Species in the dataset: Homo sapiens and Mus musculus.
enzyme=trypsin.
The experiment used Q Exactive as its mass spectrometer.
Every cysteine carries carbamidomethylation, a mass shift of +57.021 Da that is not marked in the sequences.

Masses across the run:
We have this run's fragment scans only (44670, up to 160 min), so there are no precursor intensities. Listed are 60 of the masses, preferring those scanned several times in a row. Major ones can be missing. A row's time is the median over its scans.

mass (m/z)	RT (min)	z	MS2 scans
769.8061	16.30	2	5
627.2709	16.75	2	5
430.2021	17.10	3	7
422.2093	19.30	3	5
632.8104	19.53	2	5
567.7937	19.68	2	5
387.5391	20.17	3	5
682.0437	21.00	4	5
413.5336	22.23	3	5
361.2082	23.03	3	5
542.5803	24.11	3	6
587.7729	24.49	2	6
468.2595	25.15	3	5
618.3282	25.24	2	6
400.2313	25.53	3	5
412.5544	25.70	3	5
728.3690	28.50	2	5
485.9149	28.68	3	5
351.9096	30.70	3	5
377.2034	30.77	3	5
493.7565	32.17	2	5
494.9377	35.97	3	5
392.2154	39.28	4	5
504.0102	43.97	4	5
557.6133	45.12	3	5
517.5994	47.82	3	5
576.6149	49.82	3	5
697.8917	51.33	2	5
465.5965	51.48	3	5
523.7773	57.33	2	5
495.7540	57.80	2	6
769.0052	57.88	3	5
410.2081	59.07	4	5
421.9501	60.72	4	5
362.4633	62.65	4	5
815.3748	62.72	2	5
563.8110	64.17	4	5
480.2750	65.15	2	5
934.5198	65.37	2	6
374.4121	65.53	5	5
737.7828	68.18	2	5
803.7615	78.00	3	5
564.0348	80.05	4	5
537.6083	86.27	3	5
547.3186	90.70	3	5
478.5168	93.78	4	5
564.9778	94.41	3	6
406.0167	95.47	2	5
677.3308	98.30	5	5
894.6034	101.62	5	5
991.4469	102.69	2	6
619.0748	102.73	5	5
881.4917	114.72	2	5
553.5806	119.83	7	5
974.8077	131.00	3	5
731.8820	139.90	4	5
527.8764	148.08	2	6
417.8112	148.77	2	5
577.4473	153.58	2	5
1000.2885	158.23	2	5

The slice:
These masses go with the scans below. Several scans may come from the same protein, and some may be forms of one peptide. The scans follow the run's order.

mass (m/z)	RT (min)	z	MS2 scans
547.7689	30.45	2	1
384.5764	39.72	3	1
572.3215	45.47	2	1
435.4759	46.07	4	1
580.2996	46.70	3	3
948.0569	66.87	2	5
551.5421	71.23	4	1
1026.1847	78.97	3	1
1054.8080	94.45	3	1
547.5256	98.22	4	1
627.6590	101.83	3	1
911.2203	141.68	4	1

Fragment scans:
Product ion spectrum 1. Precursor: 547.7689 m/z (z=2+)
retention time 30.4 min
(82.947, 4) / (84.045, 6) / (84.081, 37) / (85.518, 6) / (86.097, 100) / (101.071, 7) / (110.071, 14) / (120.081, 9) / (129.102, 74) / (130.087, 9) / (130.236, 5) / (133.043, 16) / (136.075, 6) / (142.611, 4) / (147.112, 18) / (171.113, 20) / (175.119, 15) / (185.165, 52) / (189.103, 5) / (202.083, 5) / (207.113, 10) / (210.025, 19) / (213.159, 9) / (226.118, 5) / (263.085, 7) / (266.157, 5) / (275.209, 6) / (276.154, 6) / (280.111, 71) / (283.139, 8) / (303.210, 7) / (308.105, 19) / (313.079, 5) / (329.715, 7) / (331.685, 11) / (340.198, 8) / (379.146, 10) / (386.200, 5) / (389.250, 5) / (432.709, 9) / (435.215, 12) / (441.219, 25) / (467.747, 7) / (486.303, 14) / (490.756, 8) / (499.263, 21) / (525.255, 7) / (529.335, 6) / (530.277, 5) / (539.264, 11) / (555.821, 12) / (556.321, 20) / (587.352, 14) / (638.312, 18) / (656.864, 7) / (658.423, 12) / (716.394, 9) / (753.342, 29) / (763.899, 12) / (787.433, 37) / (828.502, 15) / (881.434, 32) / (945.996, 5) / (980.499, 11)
Marked peaks: {"84.045": "E-H2O immonium", "84.081": "K-NH3 immonium", "120.081": "F immonium", "129.102": "y1-H2O", "130.087": "y1-NH3", "133.043": "a1", "147.112": "y1", "275.209": "y2", "280.111": "a2", "308.105": "b2", "340.198": "PNK internal", "379.146": "b3", "389.250": "y3", "467.747": "y8++", "486.303": "y4", "587.352": "y5", "716.394": "y6", "787.433": "y7"}
Sequences that fit:
#1 CFAETPNKK - 99%
From: 116 kDa U5 small nuclear ribonucleoprotein component (EFTUD2, Q15029)

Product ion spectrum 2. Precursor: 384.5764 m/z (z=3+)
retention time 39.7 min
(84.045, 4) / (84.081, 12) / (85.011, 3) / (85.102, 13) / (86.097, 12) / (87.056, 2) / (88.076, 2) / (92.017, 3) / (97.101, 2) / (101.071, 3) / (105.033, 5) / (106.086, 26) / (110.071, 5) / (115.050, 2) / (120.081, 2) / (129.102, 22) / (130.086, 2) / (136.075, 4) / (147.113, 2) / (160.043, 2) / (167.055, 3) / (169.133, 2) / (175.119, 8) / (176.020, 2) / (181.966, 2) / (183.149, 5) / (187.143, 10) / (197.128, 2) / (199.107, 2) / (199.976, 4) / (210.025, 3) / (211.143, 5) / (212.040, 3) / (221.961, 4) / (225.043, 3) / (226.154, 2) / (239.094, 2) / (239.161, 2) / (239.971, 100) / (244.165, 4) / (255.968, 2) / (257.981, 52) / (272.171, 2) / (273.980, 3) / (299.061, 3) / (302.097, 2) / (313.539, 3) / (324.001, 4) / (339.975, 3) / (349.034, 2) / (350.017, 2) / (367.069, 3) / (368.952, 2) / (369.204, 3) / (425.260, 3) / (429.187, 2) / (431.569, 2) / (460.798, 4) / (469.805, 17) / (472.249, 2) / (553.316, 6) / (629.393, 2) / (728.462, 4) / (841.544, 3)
Marked peaks: {"84.045": "E-H2O immonium", "84.081": "K-NH3 immonium", "86.097": "L/I immonium", "87.056": "a2", "115.050": "b2", "129.102": "y1-H2O", "130.086": "y1-NH3", "147.113": "y1", "226.154": "y2-H2O", "244.165": "y2", "313.539": "y8+++", "460.798": "y8-H2O++", "469.805": "y8++", "629.393": "y5", "728.462": "y6", "841.544": "y7"}
Sequences that fit:
#1 GGVPLVKEKPK - 90%
From: Eukaryotic translation initiation factor 3 subunit C-like protein (EIF3CL, B5ME19) (or a close relative)

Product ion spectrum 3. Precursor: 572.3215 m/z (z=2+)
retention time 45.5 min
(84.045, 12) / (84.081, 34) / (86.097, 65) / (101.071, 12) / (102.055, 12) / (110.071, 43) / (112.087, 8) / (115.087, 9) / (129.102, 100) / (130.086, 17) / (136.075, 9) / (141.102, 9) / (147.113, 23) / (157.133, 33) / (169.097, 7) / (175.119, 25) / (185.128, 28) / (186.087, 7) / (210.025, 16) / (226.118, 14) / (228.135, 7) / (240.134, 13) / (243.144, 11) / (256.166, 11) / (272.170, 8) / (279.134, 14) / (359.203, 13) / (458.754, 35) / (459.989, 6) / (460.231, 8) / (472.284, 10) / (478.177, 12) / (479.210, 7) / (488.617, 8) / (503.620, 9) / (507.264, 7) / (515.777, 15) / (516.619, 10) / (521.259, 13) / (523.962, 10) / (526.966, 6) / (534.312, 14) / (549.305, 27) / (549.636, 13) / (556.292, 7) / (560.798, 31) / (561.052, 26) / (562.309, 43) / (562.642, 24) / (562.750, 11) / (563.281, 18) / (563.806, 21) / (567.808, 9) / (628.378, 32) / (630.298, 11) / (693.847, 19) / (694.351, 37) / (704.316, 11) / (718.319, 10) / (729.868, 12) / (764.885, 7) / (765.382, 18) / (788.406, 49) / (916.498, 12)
Marked peaks: {"84.081": "K-NH3 immonium", "86.097": "L/I immonium", "112.087": "R-NH3 immonium", "175.119": "y1", "228.135": "b2", "272.170": "y2", "359.203": "y3", "458.754": "y8++", "472.284": "y4", "507.264": "y9-NH3++", "515.777": "y9++", "563.806": "p-NH3++", "628.378": "y6", "788.406": "y7", "916.498": "y8"}
Sequences that fit:
#1 LNKCGVISPR - 99%
From: Small ribosomal subunit protein uS8 (RPS15A, P62244)

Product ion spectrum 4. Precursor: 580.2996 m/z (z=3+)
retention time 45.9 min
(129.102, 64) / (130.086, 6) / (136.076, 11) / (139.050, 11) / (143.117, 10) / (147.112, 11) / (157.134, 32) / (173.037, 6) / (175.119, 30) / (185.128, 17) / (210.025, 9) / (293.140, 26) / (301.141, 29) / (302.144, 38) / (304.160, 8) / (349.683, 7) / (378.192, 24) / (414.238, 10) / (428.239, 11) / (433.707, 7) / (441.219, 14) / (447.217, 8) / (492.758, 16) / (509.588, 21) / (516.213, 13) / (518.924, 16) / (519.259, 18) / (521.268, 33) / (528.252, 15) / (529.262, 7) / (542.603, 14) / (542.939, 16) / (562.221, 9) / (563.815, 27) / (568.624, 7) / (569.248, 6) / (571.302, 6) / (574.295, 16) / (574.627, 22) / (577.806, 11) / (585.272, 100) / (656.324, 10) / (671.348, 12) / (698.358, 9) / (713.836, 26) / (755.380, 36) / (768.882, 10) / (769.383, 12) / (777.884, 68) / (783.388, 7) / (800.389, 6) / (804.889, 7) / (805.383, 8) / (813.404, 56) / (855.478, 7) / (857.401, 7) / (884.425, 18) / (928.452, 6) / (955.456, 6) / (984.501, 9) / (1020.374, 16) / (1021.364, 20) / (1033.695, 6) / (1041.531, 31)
Marked peaks: {"157.134": "a2", "175.119": "y1", "185.128": "b2", "293.140": "y5++", "304.160": "y2", "349.683": "y6++", "378.192": "y7++", "428.239": "b8++", "433.707": "y8-H2O++", "441.219": "y3", "492.758": "b9++", "518.924": "y14+++", "519.259": "y14+++ isotope", "521.268": "b10++", "528.252": "y4", "542.603": "y15+++", "542.939": "y15+++ isotope", "574.295": "p-H2O+++", "574.627": "p-NH3+++", "577.806": "b11++", "585.272": "y5", "656.324": "y12++", "698.358": "y6", "713.836": "y13++", "755.380": "y7", "768.882": "y14-H2O++", "769.383": "y14-H2O++ isotope", "777.884": "y14++", "804.889": "y15-NH3++", "805.383": "y15-NH3++ isotope", "813.404": "y15++", "884.425": "y8", "955.456": "y9", "984.501": "b9", "1041.531": "b10"}
Sequences that fit:
#1 LAKDREAAEGLGSHER - 99%
From: Calpain-2 catalytic subunit (Capn2, O08529, Mus musculus)

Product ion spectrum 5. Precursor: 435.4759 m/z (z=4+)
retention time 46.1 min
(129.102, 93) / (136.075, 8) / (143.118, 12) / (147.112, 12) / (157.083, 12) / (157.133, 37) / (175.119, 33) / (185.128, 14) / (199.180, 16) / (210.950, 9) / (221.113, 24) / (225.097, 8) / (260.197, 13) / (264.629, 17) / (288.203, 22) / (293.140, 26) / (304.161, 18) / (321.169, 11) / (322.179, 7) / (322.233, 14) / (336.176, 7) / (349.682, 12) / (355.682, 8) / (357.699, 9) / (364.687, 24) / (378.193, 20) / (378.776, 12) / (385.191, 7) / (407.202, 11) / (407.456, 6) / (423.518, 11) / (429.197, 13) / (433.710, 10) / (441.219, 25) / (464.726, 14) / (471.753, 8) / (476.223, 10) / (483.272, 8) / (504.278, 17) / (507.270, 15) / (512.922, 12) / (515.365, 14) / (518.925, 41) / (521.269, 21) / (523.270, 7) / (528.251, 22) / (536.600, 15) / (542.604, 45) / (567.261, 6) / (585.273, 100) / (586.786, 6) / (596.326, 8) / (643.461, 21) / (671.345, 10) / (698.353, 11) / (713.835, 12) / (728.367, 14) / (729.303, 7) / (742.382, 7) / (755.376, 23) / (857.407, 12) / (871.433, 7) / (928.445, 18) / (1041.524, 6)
Same neutral mass as scan 4, at another charge and at about the same time. Shared peaks include that scan's y5++, y6, y6++, y7, y7++, y13++, y14+++ and y15+++.
Marked peaks: {"157.133": "a2", "175.119": "y1", "185.128": "b2", "221.113": "y3++", "225.097": "SH internal", "264.629": "y4++", "293.140": "y5++", "304.161": "y2", "349.682": "y6++", "378.193": "y7++", "407.202": "y15++++", "407.456": "y15++++ isotope", "433.710": "y8-H2O++", "441.219": "y3", "476.223": "y13+++", "518.925": "y14+++", "521.269": "b10++", "528.251": "y4", "542.604": "y15+++", "567.261": "y5-H2O", "585.273": "y5", "698.353": "y6", "713.835": "y13++", "755.376": "y7", "1041.524": "b10"}
Sequences that fit:
#1 LAKDREAAEGLGSHER - 99%
From: Calpain-2 catalytic subunit (Capn2, O08529, Mus musculus)

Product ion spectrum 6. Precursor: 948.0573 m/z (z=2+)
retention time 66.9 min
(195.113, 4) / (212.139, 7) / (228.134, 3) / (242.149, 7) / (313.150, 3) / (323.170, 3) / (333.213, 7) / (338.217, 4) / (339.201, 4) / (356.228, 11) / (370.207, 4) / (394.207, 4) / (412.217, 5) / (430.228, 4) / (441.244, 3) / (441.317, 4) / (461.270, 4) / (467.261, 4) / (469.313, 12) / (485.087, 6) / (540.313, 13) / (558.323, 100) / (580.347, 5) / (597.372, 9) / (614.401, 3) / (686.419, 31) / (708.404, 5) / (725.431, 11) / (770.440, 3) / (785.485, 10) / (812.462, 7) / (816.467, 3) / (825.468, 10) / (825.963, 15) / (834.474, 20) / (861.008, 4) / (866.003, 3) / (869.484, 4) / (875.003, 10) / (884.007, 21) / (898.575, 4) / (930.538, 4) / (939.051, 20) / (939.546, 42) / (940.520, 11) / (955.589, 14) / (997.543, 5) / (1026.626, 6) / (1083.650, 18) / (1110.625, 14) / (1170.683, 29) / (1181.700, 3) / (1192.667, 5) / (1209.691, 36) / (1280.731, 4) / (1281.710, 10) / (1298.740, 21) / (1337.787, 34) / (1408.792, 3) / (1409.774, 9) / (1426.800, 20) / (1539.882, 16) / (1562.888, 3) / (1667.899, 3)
Marked peaks: {"228.134": "GLG internal", "412.217": "PGLGS internal", "461.270": "y5", "540.313": "y6-H2O", "558.323": "y6", "866.003": "b16-H2O++", "875.003": "b16++", "884.007": "y16++", "939.051": "p-H2O++", "939.546": "p-NH3++", "1337.787": "b11"}
Sequences that fit:
#1 KKMMLTHLVVRPGLGSK - 90%
From: Chromodomain-helicase-DNA-binding protein 4 (CHD4, Q14839)

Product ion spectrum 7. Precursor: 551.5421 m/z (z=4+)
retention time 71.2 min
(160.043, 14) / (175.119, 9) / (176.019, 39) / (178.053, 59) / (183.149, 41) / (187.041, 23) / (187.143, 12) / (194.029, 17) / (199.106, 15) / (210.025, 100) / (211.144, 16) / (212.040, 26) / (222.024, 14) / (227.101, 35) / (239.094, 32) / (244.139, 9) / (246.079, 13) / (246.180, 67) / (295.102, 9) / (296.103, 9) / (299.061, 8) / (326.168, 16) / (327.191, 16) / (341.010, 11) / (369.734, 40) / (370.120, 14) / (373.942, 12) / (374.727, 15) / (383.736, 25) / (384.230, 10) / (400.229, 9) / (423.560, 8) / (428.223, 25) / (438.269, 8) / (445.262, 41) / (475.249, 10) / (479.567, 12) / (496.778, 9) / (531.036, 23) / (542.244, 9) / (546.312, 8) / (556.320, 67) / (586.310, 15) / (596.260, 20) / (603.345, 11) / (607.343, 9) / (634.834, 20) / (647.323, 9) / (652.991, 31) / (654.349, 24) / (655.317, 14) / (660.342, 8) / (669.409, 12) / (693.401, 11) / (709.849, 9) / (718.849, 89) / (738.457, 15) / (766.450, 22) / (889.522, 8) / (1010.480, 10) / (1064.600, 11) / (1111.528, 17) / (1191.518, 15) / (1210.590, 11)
Marked peaks: none
Sequences that fit: unidentified
Several fragments fit a peptide of similar m/z: RSPSKPLPEVTDEYKNDVK (4+), giving b2 244.139, y2 246.180, b4 428.223, y4 475.249, b5 556.320, y5 603.345, y8 1010.480, y9 1111.528, y10 1210.590

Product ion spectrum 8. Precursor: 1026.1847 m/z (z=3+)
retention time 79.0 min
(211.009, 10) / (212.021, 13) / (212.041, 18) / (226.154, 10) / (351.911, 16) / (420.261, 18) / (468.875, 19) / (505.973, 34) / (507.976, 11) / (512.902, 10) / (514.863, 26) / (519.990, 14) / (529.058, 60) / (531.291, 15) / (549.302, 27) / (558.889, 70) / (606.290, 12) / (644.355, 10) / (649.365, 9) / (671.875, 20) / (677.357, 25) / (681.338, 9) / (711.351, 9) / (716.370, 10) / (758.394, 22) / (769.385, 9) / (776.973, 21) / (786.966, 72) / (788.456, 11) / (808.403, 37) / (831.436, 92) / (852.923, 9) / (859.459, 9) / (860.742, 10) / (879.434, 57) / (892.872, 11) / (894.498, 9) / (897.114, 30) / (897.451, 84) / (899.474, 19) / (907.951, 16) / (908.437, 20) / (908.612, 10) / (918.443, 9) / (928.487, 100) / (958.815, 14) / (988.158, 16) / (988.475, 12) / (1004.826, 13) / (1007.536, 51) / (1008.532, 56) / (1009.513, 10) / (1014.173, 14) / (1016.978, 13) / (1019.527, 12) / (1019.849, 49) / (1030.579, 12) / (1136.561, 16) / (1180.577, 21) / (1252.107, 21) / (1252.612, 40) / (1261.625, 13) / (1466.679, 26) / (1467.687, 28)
Marked peaks: {"716.370": "b7", "758.394": "y15++", "859.459": "y8", "907.951": "y18++", "1136.561": "y24++", "1252.107": "y27++", "1252.612": "y27++ isotope"}
Sequences that fit:
#1 LSWGKGSSGGSGAKPSDAASEAARPATSTLNR with an M+2 precursor - 60%
From: Eukaryotic translation initiation factor 4 gamma 1 (EIF4G1, Q04637), if the peptide is right

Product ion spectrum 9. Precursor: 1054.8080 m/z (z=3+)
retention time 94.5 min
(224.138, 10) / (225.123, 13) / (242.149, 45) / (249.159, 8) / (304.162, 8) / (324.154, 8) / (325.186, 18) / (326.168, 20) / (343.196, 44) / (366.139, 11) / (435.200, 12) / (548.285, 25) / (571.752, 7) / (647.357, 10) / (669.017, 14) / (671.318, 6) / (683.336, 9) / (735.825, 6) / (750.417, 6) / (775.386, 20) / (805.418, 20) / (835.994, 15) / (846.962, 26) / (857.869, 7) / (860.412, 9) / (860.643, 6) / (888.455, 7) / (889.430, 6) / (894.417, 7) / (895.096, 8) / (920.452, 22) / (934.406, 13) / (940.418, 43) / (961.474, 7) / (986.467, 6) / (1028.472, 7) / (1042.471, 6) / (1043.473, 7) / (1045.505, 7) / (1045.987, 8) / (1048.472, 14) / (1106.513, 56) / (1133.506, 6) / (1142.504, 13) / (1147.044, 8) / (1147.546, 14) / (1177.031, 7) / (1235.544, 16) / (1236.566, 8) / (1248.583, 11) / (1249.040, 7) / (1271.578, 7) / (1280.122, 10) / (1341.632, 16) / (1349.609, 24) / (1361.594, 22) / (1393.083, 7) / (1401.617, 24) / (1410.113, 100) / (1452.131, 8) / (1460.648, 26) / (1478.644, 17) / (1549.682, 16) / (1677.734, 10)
Marked peaks: {"224.138": "b2-H2O", "225.123": "b2-NH3", "242.149": "b2", "304.162": "y2", "324.154": "PPE internal", "325.186": "b3-H2O", "326.168": "b3-NH3", "343.196": "b3", "435.200": "y3", "548.285": "y4", "647.357": "y5", "805.418": "y7", "920.452": "y8", "940.418": "y26+++", "1028.472": "b19++", "1048.472": "p-H2O+++", "1106.513": "y10", "1235.544": "y11", "1249.040": "b24-H2O++", "1349.609": "y12", "1361.594": "y25++", "1401.617": "y26-NH3++", "1410.113": "y26++", "1452.131": "y27-NH3++", "1460.648": "y27++", "1478.644": "y13", "1549.682": "y14", "1677.734": "y15"}
Sequences that fit:
#1 QLTPPEGSSKSEQDQAENEGEDSAVLMER with an M+1 precursor - 90%
From: Eukaryotic translation initiation factor 3 subunit C-like protein (EIF3CL, B5ME19) (or a close relative)

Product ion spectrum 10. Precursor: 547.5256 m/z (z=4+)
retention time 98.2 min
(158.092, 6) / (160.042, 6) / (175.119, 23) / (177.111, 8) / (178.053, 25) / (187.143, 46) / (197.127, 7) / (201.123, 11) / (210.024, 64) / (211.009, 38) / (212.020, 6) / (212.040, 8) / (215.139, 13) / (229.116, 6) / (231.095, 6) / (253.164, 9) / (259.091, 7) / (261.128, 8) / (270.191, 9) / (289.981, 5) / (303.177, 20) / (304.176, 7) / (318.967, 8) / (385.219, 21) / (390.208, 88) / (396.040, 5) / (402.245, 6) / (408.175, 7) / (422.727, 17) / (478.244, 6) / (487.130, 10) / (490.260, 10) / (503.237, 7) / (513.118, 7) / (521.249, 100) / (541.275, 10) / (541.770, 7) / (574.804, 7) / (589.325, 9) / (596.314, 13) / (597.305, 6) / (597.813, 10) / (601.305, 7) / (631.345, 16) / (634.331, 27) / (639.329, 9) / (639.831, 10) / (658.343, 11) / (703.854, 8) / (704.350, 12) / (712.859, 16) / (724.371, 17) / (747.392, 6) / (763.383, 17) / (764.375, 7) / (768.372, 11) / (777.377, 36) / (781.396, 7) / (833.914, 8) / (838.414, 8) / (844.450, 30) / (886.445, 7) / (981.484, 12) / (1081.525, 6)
Marked peaks: {"158.092": "y1-NH3", "175.119": "y1", "187.143": "IT-CO internal", "197.127": "IT-H2O internal", "201.123": "DI-CO internal", "215.139": "IT internal", "229.116": "DI internal", "231.095": "TE internal", "253.164": "b2-NH3", "259.091": "EE internal", "261.128": "y5++", "270.191": "b2", "303.177": "y3", "385.219": "b3", "390.208": "y4", "503.237": "y5-H2O", "521.249": "y5", "541.275": "b10++", "596.314": "b5", "597.813": "b11++", "634.331": "y6", "639.329": "b12-H2O++", "639.831": "b12-H2O++ isotope", "703.854": "y13++", "704.350": "b13-NH3++", "712.859": "b13++", "724.371": "b6", "768.372": "b14-H2O++", "777.377": "b14++", "781.396": "b7", "833.914": "b15++", "838.414": "b8", "1081.525": "b10"}
Sequences that fit:
#1 IRDPNQGGKDITEEIMSGAR - 99%
From: Eukaryotic translation initiation factor 4 gamma 1 (EIF4G1, Q04637)

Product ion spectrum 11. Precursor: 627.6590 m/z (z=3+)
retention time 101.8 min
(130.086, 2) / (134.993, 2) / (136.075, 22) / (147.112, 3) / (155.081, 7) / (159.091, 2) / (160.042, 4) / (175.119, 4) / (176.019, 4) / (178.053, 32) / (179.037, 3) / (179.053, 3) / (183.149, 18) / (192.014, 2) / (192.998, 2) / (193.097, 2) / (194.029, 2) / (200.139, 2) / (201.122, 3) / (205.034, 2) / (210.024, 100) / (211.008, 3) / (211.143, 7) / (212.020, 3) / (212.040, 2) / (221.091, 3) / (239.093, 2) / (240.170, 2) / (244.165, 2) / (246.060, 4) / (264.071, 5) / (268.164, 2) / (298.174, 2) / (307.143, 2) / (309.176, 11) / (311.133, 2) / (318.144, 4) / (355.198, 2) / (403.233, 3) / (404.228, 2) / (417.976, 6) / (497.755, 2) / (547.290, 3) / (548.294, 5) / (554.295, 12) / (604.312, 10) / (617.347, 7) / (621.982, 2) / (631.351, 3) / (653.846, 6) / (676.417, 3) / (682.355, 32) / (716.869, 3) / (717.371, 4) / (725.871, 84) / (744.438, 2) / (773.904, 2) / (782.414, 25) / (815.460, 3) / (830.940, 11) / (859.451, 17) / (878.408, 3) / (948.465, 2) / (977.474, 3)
Marked peaks: {"136.075": "Y immonium", "155.081": "GP internal", "175.119": "y1", "183.149": "PL-CO internal", "193.097": "a2", "201.122": "LS internal", "211.143": "PL internal", "221.091": "b2", "268.164": "GPL internal", "298.174": "PLS internal", "309.176": "y5++", "318.144": "b3", "355.198": "GPLS internal", "497.755": "y8++", "547.290": "y9++", "554.295": "y15+++", "604.312": "y10++", "617.347": "y5", "621.982": "p-NH3+++", "653.846": "y11++", "682.355": "y12++", "716.869": "y13-H2O++", "717.371": "y13-H2O++ isotope", "725.871": "y13++", "773.904": "y14-NH3++", "782.414": "y14++", "830.940": "y15++", "859.451": "y16++", "878.408": "y7-NH3", "977.474": "y8-NH3"}
Sequences that fit:
#1 YGPLSGVNVVYDQRTGR - 99%
From: Transformer-2 protein homolog alpha (TRA2A, Q13595)

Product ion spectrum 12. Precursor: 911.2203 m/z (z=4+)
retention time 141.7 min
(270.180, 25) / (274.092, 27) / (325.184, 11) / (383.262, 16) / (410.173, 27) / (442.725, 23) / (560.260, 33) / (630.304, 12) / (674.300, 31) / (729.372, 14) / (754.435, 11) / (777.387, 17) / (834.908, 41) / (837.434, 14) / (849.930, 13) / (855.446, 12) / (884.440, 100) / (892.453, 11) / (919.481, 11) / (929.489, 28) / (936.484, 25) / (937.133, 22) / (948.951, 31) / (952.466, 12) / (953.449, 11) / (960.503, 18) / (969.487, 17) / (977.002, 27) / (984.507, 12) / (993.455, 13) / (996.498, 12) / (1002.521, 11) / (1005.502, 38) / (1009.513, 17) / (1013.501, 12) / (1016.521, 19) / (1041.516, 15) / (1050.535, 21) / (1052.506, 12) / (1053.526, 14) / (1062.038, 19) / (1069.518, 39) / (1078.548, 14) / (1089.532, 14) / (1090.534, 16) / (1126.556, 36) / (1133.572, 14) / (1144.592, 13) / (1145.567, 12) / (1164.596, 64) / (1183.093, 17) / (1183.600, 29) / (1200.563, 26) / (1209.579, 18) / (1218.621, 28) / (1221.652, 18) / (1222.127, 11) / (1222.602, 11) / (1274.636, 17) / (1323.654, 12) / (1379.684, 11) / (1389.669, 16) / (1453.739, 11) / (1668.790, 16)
Marked peaks: {"410.173": "y3", "630.304": "b6", "729.372": "b7", "777.387": "b14++", "834.908": "b15++", "855.446": "b23+++", "929.489": "b9", "936.484": "b25+++", "948.951": "b17++", "969.487": "b26+++", "996.498": "b18-H2O++", "1002.521": "b27+++", "1005.502": "b18++", "1016.521": "b10", "1053.526": "b19-NH3++", "1062.038": "b19++", "1126.556": "b20++", "1183.093": "b21++", "1183.600": "b21++ isotope", "1218.621": "b22++", "1453.739": "b26++", "1668.790": "b15"}
Sequences that fit:
#1 KGLSEDVSISKFFDDPMLLELAKQDVVLNYPM - 99%
From: 116 kDa U5 small nuclear ribonucleoprotein component (EFTUD2, Q15029)

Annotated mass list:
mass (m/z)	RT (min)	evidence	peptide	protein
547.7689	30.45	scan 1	CFAETPNKK	EFTUD2
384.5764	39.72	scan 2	GGVPLVKEKPK	EIF3CL (or a close relative)
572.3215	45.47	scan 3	LNKCGVISPR	RPS15A
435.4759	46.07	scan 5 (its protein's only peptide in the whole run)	LAKDREAAEGLGSHER	Capn2 (rests on one peptide)
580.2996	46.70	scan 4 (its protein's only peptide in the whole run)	LAKDREAAEGLGSHER	Capn2 (rests on one peptide)
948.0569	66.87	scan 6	KKMMLTHLVVRPGLGSK	CHD4
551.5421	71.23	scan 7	unlabelled	-
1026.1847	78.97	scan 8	LSWGKGSSGGSGAKPSDAASEAARPATSTLNR with an M+2 precursor (uncertain)	EIF4G1, if the peptide is right
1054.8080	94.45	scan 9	QLTPPEGSSKSEQDQAENEGEDSAVLMER with an M+1 precursor	EIF3CL (or a close relative)
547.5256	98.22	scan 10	IRDPNQGGKDITEEIMSGAR	EIF4G1
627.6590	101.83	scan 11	YGPLSGVNVVYDQRTGR	TRA2A
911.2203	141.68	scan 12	KGLSEDVSISKFFDDPMLLELAKQDVVLNYPM	EFTUD2

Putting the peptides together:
- Scans 1 and 12: 2 peptides of 116 kDa U5 small nuclear ribonucleoprotein component (EFTUD2, Q15029). These scans cover residues 674-682 and 941-972 of its 972 residues.
- Scans 2 and 9: 2 peptides of Eukaryotic translation initiation factor 3 subunit C-like protein (EIF3CL, B5ME19). These scans cover residues 307-317 and 523-551 of its 914 residues. Each could also come from a close relative.